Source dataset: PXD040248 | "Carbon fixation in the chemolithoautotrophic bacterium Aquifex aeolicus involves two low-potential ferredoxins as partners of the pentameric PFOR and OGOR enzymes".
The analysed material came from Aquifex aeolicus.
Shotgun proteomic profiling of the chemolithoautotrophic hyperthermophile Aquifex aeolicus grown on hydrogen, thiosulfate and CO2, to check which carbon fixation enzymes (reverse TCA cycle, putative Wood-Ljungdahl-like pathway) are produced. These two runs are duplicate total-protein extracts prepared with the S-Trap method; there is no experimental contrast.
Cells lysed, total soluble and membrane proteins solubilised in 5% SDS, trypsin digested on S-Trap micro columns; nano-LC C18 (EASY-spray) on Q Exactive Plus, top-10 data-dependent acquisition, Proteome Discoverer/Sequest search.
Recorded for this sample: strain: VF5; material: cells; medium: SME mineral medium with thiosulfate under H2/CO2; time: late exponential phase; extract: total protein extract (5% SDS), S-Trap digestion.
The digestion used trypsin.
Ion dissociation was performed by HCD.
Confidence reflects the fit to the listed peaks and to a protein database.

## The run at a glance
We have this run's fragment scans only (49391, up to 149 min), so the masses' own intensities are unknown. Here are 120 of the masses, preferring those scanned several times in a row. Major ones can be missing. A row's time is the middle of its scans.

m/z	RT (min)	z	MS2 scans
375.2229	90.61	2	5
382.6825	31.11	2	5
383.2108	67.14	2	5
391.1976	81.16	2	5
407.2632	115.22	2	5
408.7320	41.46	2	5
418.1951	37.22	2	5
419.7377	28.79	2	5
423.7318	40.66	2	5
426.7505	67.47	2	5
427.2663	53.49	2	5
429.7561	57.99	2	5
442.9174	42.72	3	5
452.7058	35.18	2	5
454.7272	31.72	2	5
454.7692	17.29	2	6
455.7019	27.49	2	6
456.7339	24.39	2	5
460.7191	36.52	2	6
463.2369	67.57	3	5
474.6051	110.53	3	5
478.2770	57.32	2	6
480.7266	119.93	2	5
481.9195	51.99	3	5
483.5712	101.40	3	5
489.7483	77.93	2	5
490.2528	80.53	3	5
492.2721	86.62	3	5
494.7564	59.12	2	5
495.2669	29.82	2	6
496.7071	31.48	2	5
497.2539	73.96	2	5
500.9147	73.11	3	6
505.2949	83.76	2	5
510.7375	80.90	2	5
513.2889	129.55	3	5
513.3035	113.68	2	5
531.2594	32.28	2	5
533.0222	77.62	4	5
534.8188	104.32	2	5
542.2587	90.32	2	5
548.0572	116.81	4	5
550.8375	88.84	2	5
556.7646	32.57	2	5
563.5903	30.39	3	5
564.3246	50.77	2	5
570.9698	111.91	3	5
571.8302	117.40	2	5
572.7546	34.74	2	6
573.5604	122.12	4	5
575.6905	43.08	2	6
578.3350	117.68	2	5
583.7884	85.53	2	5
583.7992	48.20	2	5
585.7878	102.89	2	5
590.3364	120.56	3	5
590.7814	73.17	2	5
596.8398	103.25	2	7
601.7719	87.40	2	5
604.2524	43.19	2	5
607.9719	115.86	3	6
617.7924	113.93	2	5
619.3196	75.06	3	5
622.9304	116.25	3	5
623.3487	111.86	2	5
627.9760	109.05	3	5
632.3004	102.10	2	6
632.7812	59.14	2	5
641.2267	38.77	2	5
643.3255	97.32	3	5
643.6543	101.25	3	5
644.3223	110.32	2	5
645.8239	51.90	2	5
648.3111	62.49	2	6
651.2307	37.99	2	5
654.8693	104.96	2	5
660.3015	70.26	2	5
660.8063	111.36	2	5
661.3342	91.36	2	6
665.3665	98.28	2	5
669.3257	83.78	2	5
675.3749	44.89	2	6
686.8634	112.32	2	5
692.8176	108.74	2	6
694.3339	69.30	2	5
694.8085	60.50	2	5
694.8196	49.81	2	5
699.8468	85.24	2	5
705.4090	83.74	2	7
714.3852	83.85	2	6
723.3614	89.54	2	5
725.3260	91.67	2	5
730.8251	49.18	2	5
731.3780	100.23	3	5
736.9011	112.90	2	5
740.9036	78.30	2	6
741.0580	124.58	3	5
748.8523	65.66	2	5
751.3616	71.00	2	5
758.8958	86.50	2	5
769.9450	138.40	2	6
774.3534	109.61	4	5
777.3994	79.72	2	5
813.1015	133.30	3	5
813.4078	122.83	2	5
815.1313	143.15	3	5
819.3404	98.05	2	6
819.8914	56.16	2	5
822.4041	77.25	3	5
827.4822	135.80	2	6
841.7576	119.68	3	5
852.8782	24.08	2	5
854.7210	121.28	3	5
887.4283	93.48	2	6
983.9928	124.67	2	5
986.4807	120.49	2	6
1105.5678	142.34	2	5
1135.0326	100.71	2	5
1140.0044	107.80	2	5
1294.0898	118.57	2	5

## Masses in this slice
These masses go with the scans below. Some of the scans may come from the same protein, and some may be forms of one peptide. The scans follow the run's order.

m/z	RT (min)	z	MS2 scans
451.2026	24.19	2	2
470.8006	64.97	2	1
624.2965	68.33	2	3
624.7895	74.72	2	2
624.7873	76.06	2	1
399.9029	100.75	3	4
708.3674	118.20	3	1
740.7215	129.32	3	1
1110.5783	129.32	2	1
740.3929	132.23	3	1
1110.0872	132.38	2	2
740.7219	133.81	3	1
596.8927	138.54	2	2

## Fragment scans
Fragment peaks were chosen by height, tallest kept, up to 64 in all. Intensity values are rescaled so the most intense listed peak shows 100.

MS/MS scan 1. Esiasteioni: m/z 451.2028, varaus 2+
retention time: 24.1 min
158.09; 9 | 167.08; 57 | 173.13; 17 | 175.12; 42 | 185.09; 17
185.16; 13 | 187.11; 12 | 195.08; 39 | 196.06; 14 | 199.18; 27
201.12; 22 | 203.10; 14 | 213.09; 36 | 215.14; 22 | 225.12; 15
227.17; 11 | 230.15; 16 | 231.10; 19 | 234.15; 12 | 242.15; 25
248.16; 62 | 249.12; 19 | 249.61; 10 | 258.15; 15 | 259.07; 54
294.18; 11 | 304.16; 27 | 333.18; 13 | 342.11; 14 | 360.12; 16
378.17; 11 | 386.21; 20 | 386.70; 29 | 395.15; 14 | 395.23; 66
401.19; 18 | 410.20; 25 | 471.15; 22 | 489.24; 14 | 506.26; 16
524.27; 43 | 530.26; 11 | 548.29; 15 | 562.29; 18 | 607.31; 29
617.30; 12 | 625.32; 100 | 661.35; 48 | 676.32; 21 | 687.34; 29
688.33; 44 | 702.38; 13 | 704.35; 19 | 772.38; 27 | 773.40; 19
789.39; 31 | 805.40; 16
Assignments:
y2 248.16
y3 395.23
y4 524.27
y5 625.32
y2-H2O 230.15
y4-H2O 506.26
y5-H2O 607.31
y5-H2O++ 304.16
y6-NH3++ 378.17
b2-CH4SO 213.09
b2-H2O 259.07
b3-H2O 360.12
Ranking:
1) EM[+15.9949]TEFTK 99%
Source protein: Flagellin (flaA, O67803)

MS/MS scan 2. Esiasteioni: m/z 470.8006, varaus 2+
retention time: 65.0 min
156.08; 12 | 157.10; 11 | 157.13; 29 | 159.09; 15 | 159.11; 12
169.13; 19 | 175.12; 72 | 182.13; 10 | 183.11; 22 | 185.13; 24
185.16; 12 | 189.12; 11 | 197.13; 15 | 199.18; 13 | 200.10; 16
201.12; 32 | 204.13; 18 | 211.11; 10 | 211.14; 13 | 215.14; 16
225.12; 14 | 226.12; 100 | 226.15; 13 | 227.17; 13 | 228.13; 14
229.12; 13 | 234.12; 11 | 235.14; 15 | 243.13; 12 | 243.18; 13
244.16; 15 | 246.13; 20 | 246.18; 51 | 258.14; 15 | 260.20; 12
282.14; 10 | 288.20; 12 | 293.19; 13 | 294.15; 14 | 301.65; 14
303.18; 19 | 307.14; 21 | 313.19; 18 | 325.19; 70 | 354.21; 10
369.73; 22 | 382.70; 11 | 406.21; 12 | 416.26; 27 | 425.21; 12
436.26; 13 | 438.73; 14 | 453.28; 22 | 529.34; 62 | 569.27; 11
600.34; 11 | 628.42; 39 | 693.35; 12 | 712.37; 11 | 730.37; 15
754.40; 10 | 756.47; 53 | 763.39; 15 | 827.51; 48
Assignments:
y1 175.12
y2 303.18
y3 416.26
y4 529.34
y5 628.42
y6 756.47
y7 827.51
b2 185.13
b3 313.19
a2 157.13
Ranking:
1) IAQVLIQR 99%
Source protein: Flagellin (flaA, O67803)

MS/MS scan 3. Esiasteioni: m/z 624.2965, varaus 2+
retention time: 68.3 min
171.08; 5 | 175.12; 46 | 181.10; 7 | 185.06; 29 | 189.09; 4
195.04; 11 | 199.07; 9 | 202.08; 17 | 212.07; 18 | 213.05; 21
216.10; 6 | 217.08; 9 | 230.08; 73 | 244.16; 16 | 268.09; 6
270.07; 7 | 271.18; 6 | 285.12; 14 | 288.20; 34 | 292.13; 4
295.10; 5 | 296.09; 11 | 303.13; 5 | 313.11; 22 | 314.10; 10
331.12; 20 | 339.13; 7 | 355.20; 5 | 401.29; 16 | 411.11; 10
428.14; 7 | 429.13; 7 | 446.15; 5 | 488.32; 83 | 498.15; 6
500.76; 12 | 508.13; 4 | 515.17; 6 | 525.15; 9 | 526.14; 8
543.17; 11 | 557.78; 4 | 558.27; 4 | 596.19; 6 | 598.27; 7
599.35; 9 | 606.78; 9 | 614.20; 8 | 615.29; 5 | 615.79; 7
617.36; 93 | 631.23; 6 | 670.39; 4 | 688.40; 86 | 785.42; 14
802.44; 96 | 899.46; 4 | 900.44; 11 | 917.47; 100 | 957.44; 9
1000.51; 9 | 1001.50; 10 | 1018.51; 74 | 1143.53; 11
Assignments:
y1 175.12
y2 288.20
y3 401.29
y4 488.32
y5 617.36
y6 688.40
y7 802.44
y8 917.47
y9 1018.51
b2 230.08
b3 331.12
b4 446.15
b6 631.23
y2-NH3 271.18
y5-H2O 599.35
y6-H2O 670.39
y7-NH3 785.42
y8-H2O 899.46
y8-NH3 900.44
y9-H2O 1000.51
y9-H2O++ 500.76
y10-H2O++ 557.78
y10-NH3++ 558.27
b2-H2O 212.07
b2-NH3 213.05
b3-H2O 313.11
b3-NH3 314.10
b4-H2O 428.14
b4-NH3 429.13
b5-NH3 543.17
b6-NH3 614.20
a2 202.08
a3 303.13
precursor-H2O++ 615.29
precursor-NH3++ 615.79
int. TD-CO 189.09
int. TD-H2O 199.07
int. NT 216.10
int. TD 217.08
Ranking:
1) DNTDNAESIIR 99%
Source protein: Flagellin (flaA, O67803)

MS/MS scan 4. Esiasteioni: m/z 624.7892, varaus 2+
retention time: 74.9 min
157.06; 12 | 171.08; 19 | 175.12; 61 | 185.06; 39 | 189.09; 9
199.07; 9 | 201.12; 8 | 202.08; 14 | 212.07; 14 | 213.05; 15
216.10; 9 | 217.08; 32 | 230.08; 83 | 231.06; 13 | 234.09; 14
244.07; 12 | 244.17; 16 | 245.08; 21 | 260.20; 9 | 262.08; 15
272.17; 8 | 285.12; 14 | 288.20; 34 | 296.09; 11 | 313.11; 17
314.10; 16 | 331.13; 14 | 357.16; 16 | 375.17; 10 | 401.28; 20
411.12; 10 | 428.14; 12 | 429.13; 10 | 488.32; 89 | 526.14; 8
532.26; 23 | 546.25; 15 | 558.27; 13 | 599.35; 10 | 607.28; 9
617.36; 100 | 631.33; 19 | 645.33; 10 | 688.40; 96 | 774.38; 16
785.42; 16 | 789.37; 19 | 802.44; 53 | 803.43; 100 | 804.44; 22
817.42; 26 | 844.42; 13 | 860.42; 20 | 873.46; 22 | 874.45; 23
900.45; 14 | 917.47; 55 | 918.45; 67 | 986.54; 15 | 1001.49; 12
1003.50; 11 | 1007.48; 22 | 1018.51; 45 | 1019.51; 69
Compared with scan 3, this peptide measures about 0.99 Da heavier. Recurring here: scan 3's b2, b3, y1, y2, y3, y4, y5 and y6. Shifted by that mass: scan 3's y7 to 803.43, y8 to 918.45, y9 to 1019.51.
Assignments:
y1 175.12
y2 288.20
y3 401.28
y4 488.32
y5 617.36
y6 688.40
y7 803.43
y8 918.45
y9 1019.51
b2 230.08
b3 331.13
y5-H2O 599.35
y7-H2O 785.42
y8-H2O 900.45
y9-H2O 1001.49
y10-H2O++ 558.27
b2-H2O 212.07
b2-NH3 213.05
b3-H2O 313.11
b3-NH3 314.10
b4-H2O 428.14
b4-NH3 429.13
a2 202.08
int. TD-CO 189.09
int. TD-H2O 199.07
int. SI 201.12
int. NT 216.10
int. TD 217.08
int. DN[+0.9840] 231.06
Ranking:
1) DNTDN[+0.9840]AESIIR 98%
Source protein: Flagellin (flaA, O67803)

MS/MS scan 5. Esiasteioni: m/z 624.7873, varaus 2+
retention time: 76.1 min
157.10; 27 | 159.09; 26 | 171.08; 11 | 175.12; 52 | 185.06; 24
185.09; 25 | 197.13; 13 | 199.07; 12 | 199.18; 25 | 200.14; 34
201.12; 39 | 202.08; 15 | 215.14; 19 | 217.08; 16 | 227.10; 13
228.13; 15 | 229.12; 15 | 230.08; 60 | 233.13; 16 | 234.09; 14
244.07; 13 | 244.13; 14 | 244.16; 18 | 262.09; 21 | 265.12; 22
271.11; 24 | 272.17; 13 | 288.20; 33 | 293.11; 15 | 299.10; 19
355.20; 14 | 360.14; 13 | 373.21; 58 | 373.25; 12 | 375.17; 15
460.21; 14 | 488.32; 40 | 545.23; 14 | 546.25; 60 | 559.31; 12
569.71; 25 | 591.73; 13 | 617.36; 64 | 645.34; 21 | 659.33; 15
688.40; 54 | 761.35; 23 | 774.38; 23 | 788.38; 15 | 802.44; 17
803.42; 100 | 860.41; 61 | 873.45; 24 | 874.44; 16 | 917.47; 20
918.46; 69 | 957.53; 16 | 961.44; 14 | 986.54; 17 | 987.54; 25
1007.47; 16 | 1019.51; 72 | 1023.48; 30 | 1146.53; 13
The same precursor as scan 4. Recurring here: that scan's y1, y2, y4, y5, y6, y7, y8 and y9.
Assignments:
y1 175.12
y2 288.20
y4 488.32
y5 617.36
y6 688.40
y7 803.42
y8 918.46
y9 1019.51
b2 230.08
a2 202.08
Ranking:
1) DNTDN[+0.9840]AESIIR 98%
Source protein: Flagellin (flaA, O67803)

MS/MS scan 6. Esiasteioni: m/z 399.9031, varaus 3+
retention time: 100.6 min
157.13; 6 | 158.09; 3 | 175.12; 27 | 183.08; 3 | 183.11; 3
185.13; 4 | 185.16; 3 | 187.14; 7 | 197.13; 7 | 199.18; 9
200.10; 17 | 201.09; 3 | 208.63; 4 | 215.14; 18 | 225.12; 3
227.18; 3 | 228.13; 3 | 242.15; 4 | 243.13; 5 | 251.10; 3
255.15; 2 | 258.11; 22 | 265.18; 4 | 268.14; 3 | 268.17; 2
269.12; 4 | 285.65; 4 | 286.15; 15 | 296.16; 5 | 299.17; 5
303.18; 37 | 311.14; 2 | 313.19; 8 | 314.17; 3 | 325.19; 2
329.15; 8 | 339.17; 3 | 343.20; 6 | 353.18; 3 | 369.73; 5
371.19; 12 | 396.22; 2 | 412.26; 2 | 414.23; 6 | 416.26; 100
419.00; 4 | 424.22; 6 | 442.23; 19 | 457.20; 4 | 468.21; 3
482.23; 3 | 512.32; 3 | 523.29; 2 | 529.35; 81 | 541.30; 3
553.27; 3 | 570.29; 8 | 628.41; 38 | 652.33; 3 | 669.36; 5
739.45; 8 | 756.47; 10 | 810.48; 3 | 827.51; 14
Compared with scan 2, the neutral mass is about 257.10 Da heavier. The peaks in common include scan 2's y1, y2, y3, y4, y5, y6 and y7. Moved by the same mass: that scan's b2 to 442.23 (b5 here), b3 to 570.29 (b6 here).
Assignments:
y1 175.12
y2 303.18
y3 416.26
y3++ 208.63
y4 529.35
y4++ 265.18
y5 628.41
y6 756.47
y7 827.51
b3 258.11
b4 371.19
b5 442.23
b6 570.29
b7 669.36
y1-NH3 158.09
y2-NH3 286.15
y4-NH3 512.32
y6-NH3 739.45
y7-NH3 810.48
b4-H2O 353.18
b5-H2O 424.22
b7-NH3 652.33
a4 343.20
a5 414.23
int. IA-CO 157.13
int. AE-H2O 183.08
int. IA 185.13
int. LI-CO 199.18
int. AQ 200.10
int. AE 201.09
int. EI-CO 215.14
int. EI-H2O 225.12
int. LI 227.18
int. QV 228.13
int. IQ 242.15
int. EI 243.13
int. AEI-H2O 296.16
int. AQV 299.17
int. IAQ 313.19
int. AEI 314.17
int. IAQV 412.26
Ranking:
1) GAEIAQVLIQR 99%
Source protein: Flagellin (flaA, O67803)

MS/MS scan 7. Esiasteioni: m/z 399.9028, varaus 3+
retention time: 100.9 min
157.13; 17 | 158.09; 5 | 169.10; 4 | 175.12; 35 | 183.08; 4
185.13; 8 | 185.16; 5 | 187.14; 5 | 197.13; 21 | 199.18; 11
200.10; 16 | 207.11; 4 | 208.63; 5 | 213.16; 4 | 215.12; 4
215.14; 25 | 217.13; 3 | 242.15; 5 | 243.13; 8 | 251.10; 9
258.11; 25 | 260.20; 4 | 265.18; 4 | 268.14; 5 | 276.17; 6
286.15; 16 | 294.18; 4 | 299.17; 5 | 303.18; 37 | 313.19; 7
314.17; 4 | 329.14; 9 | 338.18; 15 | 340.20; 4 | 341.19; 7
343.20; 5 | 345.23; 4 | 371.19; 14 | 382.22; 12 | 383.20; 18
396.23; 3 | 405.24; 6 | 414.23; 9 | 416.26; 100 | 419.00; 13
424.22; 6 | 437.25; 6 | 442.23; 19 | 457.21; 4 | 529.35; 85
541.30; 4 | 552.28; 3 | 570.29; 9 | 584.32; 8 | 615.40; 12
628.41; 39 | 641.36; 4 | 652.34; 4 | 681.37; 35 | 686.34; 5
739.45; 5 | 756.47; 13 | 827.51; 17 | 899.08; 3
The same precursor as scan 6 and at about the same time. Recurring here: scan 6's y2, y3, y3++, y4, y4++, y5, y6 and y7.
Assignments:
y1 175.12
y2 303.18
y3 416.26
y3++ 208.63
y4 529.35
y4++ 265.18
y5 628.41
y6 756.47
y7 827.51
b3 258.11
b4 371.19
b5 442.23
b6 570.29
y1-NH3 158.09
y2-NH3 286.15
y6-NH3 739.45
b5-H2O 424.22
b6-H2O 552.28
b7-NH3 652.34
a4 343.20
a5 414.23
int. IA-CO 157.13
int. IA 185.13
int. VL-CO 185.16
int. AQ 200.10
int. VL 213.16
int. EI-CO 215.14
int. IQ 242.15
int. EI 243.13
int. AQV 299.17
int. IAQ 313.19
int. AEI 314.17
Ranking:
1) GAEIAQVLIQR 99%
Source protein: Flagellin (flaA, O67803)

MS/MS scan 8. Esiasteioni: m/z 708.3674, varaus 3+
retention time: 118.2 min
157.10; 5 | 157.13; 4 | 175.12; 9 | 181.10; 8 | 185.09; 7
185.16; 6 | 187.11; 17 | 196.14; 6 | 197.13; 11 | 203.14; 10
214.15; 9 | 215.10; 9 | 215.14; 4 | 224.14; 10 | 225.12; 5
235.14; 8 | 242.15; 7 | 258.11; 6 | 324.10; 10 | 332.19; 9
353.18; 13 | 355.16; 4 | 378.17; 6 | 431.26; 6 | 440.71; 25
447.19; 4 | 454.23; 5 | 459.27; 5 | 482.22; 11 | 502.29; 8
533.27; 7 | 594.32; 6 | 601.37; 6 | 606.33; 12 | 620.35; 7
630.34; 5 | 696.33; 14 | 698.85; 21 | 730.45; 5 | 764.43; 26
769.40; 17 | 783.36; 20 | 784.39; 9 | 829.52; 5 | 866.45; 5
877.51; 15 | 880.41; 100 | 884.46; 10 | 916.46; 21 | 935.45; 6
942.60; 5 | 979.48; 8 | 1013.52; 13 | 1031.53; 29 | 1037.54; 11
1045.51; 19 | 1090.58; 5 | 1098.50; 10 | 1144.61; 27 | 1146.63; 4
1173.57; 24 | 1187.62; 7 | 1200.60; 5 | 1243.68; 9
Assignments:
y1 175.12
y4 533.27
y5 696.33
y6 783.36
y7 880.41
y7++ 440.71
y8 979.48
b6 620.35
b8 884.46
b9 1031.53
b10 1144.61
b11 1243.68
b8-H2O 866.45
b9-H2O 1013.52
Ranking:
1) VAQIAHYTFIVPSYETQR 99%
Source protein: Phosphoheptose isomerase (gmhA, O67054)
Probable second peptide in the scan: QLQEFYFNAVR (2+), giving b2 242.15, y4 459.27, y5 606.33, y6 769.40, y7 916.46, y8 1045.51, y9 1173.57

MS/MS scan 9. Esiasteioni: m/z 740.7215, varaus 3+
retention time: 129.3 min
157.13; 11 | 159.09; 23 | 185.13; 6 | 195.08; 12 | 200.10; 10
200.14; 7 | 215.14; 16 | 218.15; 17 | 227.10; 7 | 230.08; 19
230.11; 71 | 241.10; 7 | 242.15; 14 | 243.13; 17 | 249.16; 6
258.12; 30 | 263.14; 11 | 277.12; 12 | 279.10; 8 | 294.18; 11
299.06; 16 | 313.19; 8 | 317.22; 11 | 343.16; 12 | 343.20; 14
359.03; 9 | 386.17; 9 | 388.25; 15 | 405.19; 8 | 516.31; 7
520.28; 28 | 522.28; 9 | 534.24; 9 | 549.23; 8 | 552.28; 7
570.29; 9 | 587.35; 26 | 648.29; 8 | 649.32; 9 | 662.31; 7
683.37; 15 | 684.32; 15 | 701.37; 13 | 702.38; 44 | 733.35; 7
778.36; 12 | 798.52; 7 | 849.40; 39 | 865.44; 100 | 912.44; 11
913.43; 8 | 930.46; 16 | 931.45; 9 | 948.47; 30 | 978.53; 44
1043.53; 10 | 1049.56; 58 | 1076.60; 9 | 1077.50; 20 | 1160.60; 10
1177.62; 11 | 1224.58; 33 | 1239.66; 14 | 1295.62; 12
Assignments:
y2 218.15
y3 317.22
y4 388.25
y5 516.31
y6 587.35
y6++ 294.18
y7 702.38
y8 865.44
y9 978.53
y10 1049.56
y11 1177.62
b2 230.11
b3 343.20
b9 930.46
b10 1043.53
y2-H2O 200.14
y11-NH3 1160.60
b6-H2O 570.29
b7-H2O 683.37
b9-H2O 912.44
b9-NH3 913.43
int. AI-CO 157.13
int. AI 185.13
int. QA 200.10
int. TI 215.14
int. NN[+0.9840] 230.08
int. QI 242.15
int. YD 279.10
int. LQA 313.19
int. INN[+0.9840] 343.16
int. DAQA 386.17
Ranking:
1) TQIGSTINN[+0.9840]LQAIYDAQAVAK 50%
2) TQIGSTIN[+0.9840]NLQAIYDAQAVAK 45%
Positional isomers that this scan does not fully resolve.
Source protein: Flagellin (flaA, O67803)

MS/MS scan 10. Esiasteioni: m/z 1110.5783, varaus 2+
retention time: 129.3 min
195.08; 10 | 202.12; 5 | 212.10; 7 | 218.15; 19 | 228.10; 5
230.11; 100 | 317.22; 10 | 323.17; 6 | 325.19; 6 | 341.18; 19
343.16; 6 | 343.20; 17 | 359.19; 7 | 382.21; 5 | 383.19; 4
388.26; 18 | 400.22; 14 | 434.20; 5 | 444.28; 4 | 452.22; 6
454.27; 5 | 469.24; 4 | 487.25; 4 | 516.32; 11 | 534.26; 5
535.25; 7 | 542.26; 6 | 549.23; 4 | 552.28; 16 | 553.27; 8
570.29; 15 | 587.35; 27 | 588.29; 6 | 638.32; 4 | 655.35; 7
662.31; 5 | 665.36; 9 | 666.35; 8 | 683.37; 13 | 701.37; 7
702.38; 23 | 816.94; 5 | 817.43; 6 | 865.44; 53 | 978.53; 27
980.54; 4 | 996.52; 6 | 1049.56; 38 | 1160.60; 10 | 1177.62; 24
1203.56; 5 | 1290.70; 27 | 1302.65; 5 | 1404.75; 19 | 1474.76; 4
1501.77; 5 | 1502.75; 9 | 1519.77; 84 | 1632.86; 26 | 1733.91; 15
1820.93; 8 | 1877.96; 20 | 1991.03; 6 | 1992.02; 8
Assignments:
y2 218.15
y3 317.22
y4 388.26
y5 516.32
y6 587.35
y7 702.38
y8 865.44
y9 978.53
y10 1049.56
y11 1177.62
y12 1290.70
y13 1404.75
y14 1519.77
y15 1632.86
y15++ 816.94
y16 1733.91
y17 1820.93
y18 1877.96
y19 1991.03
b2 230.11
b3 343.20
b4 400.22
b5 487.25
b6 588.29
y11-NH3 1160.60
y14-NH3 1502.75
b2-H2O 212.10
b3-H2O 325.19
b4-H2O 382.21
b4-NH3 383.19
b5-H2O 469.24
b6-H2O 570.29
b7-H2O 683.37
b14-NH3 1501.77
a2 202.12
int. IN[+0.9840]N 343.16
int. IGST 359.19
y19 13C 1992.02
Ranking:
1) TQIGSTIN[+0.9840]NLQAIYDAQAVAK 95%
Source protein: Flagellin (flaA, O67803)

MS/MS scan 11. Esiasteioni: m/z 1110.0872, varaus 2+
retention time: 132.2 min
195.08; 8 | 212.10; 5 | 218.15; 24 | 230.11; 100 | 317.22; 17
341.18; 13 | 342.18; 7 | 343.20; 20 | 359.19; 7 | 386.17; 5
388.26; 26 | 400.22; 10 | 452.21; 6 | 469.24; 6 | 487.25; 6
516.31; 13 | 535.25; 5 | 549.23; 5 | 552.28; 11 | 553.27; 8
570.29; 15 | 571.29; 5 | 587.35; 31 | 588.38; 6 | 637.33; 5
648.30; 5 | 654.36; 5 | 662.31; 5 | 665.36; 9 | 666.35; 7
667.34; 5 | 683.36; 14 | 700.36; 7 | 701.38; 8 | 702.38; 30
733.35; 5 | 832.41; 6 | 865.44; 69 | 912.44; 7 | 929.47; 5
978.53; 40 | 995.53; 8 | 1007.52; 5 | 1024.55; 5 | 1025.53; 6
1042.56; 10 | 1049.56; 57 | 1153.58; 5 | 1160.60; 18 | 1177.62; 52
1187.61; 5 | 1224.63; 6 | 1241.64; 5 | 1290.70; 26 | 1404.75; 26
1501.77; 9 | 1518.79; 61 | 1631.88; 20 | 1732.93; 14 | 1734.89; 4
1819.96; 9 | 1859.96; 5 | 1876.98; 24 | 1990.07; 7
Compared with scan 10, the neutral mass is about 0.98 Da lighter. Recurring here: that scan's y6, y7, y8, y9, y10, y11, y12 and y13. Moved by the same mass: that scan's y14 to 1518.79, y15 to 1631.88, y16 to 1732.93, y17 to 1819.96, y18 to 1876.98.
Assignments:
y2 218.15
y3 317.22
y4 388.26
y5 516.31
y6 587.35
y7 702.38
y8 865.44
y9 978.53
y10 1049.56
y11 1177.62
y12 1290.70
y13 1404.75
y14 1518.79
y15 1631.88
y16 1732.93
y17 1819.96
y18 1876.98
y19 1990.07
y19++ 995.53
b2 230.11
b3 343.20
b4 400.22
b5 487.25
b7 701.38
b9 929.47
b10 1042.56
b12 1241.64
y11-NH3 1160.60
y14-NH3 1501.77
y18-NH3 1859.96
b2-H2O 212.10
b5-H2O 469.24
b6-H2O 570.29
b9-NH3 912.44
b10-H2O 1024.55
b10-NH3 1025.53
b11-NH3 1153.58
int. INN 342.18
int. IGST 359.19
int. DAQA 386.17
Ranking:
1) TQIGSTINNLQAIYDAQAVAK 99%
Source protein: Flagellin (flaA, O67803)

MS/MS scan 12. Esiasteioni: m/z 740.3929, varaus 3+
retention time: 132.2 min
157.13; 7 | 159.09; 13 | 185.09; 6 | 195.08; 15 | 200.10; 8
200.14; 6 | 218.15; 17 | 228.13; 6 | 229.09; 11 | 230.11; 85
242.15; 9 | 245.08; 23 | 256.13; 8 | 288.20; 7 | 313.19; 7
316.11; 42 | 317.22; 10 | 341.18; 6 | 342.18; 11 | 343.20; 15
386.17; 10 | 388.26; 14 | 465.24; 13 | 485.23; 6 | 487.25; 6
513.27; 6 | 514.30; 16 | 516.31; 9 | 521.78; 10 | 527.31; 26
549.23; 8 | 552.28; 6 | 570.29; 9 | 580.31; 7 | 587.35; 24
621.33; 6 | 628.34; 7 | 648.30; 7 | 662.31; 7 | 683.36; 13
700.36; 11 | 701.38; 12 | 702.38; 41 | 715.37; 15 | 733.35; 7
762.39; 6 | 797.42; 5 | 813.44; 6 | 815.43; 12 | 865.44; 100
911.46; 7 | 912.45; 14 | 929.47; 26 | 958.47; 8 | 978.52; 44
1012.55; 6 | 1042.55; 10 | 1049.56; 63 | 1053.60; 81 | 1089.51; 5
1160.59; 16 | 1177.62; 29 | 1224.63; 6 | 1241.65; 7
The same neutral mass as scan 11, at another charge and at about the same time. Shared peaks include scan 11's y4, y5, y6, y7, y8, y9, y10 and y11.
Assignments:
y2 218.15
y3 317.22
y4 388.26
y5 516.31
y6 587.35
y7 702.38
y8 865.44
y9 978.52
y10 1049.56
y11 1177.62
b2 230.11
b3 343.20
b5 487.25
b7 701.38
b8 815.43
b9 929.47
b10 1042.55
b12 1241.65
y2-H2O 200.14
y11-NH3 1160.59
y11-H2O++ 580.31
b6-H2O 570.29
b8-H2O 797.42
b9-H2O 911.46
b9-NH3 912.45
b12-NH3 1224.63
int. QA 200.10
int. IN 228.13
int. NN 229.09
int. QI 242.15
int. LQA 313.19
int. INN 342.18
int. DAQA 386.17
Ranking:
1) TQIGSTINNLQAIYDAQAVAK 99%
Source protein: Flagellin (flaA, O67803)

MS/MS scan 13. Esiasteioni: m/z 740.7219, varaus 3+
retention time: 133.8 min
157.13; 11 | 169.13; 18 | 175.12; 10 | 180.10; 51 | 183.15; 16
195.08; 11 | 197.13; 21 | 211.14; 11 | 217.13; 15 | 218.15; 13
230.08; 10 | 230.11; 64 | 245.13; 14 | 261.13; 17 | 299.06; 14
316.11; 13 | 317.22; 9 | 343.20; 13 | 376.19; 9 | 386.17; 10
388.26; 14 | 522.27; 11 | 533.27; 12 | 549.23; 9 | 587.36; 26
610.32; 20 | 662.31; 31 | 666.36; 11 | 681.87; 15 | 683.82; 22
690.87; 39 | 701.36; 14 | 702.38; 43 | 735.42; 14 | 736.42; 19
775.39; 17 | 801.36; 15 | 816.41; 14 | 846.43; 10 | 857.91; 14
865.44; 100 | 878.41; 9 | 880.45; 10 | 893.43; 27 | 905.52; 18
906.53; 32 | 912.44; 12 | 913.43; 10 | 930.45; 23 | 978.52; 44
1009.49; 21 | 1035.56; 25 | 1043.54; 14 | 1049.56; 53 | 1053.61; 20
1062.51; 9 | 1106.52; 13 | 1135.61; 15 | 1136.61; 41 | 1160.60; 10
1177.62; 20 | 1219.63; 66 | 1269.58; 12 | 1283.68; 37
The same neutral mass as scan 10, in a different charge state, but 4 min later. Shared peaks include scan 10's y3, y4, y6, y7, y8, y9, y10 and y11.
Assignments:
y2 218.15
y3 317.22
y4 388.26
y6 587.36
y7 702.38
y8 865.44
y9 978.52
y10 1049.56
y11 1177.62
b2 230.11
b3 343.20
b8 816.41
b9 930.45
b10 1043.54
y11-NH3 1160.60
b9-H2O 912.44
b9-NH3 913.43
int. DAQA 386.17
Ranking:
1) TQIGSTIN[+0.9840]NLQAIYDAQAVAK 85%
2) TQIGSTINN[+0.9840]LQAIYDAQAVAK 5%
Positional isomers that this scan does not fully resolve.
Source protein: Flagellin (flaA, O67803)

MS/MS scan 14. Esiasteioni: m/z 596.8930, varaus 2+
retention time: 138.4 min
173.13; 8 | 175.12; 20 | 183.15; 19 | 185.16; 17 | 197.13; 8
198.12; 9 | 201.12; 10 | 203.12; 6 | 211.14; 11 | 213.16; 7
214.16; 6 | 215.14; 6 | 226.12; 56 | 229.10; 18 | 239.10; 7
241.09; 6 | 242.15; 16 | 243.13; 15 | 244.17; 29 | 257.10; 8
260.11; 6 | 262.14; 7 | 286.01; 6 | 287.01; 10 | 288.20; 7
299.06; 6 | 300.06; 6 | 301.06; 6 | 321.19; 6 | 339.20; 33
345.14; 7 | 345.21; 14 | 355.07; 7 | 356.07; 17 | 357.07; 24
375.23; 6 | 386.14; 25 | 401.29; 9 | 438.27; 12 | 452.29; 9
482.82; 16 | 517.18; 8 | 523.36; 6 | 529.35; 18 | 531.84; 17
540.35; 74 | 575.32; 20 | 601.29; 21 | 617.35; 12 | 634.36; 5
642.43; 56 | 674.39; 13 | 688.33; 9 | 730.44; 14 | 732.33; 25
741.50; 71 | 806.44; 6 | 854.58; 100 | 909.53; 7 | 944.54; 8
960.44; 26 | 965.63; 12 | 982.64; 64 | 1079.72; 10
Assignments:
y1 175.12
y2 288.20
y3 401.29
y4 529.35
y5 642.43
y6 741.50
y7 854.58
y8 982.64
y9++ 540.35
b2 211.14
b3 339.20
b4 452.29
y9-NH3++ 531.84
b3-H2O 321.19
a2 183.15
int. LV-CO 185.16
int. PQ-CO 198.12
int. LV 213.16
int. QL-CO 214.16
int. PQ 226.12
int. QL 242.15
int. PQLV 438.27
Ranking:
1) LPQLVLQLLR 99%
Source protein: Flagellin (flaA, O67803)

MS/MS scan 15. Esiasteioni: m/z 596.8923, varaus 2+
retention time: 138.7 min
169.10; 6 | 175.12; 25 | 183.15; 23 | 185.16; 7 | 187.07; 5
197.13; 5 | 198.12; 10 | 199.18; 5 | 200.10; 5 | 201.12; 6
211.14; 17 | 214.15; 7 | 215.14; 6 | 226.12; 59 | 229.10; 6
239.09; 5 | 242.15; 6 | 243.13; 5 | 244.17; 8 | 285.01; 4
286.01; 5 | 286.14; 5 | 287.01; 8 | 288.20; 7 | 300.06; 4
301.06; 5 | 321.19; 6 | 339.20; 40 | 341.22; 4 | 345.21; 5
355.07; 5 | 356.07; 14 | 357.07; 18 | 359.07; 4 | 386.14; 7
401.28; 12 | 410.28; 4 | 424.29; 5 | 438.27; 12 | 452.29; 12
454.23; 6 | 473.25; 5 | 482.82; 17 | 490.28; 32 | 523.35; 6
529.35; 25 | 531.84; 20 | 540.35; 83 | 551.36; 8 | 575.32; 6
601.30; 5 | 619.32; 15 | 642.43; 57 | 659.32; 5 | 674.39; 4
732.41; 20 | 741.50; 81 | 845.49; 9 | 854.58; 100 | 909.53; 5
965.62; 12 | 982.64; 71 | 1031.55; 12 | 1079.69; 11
The same precursor as scan 14 and at about the same time. Recurring here: that scan's y2, y3, y4, y5, y6, y7, y8 and y9++.
Assignments:
y1 175.12
y2 288.20
y3 401.28
y4 529.35
y5 642.43
y6 741.50
y7 854.58
y8 982.64
y9 1079.69
y9++ 540.35
b2 211.14
b3 339.20
b4 452.29
b5 551.36
y8-NH3 965.62
y9-NH3++ 531.84
b3-H2O 321.19
a2 183.15
a4 424.29
int. PQ-CO 198.12
int. QL-CO 214.15
int. PQ 226.12
int. QL 242.15
int. QLV 341.22
int. PQLV 438.27
Ranking:
1) LPQLVLQLLR 99%
Source protein: Flagellin (flaA, O67803)

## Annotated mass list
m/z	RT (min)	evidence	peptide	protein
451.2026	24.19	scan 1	EM[+15.9949]TEFTK	flaA
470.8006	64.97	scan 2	IAQVLIQR	flaA
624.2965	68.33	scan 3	DNTDNAESIIR	flaA
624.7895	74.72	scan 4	DNTDN[+0.9840]AESIIR	flaA
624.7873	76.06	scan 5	DNTDN[+0.9840]AESIIR	flaA
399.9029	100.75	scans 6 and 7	GAEIAQVLIQR	flaA
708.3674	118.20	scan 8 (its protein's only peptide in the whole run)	VAQIAHYTFIVPSYETQR	gmhA (rests on one peptide)
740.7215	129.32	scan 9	TQIGSTINN[+0.9840]LQAIYDAQAVAK (site uncertain)	flaA
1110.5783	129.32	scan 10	TQIGSTIN[+0.9840]NLQAIYDAQAVAK	flaA
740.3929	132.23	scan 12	TQIGSTINNLQAIYDAQAVAK	flaA
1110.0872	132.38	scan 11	TQIGSTINNLQAIYDAQAVAK	flaA
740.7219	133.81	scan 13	TQIGSTIN[+0.9840]NLQAIYDAQAVAK (site uncertain)	flaA
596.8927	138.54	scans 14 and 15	LPQLVLQLLR	flaA

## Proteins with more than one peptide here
- Scans 1, 2, 3, 4, 5, 6, 7, 9, 10, 11, 12, 13, 14 and 15: 6 peptides of Flagellin (flaA, O67803). These scans cover residues 427-437, 447-478, 485-491 and 509-518 of its 518 residues.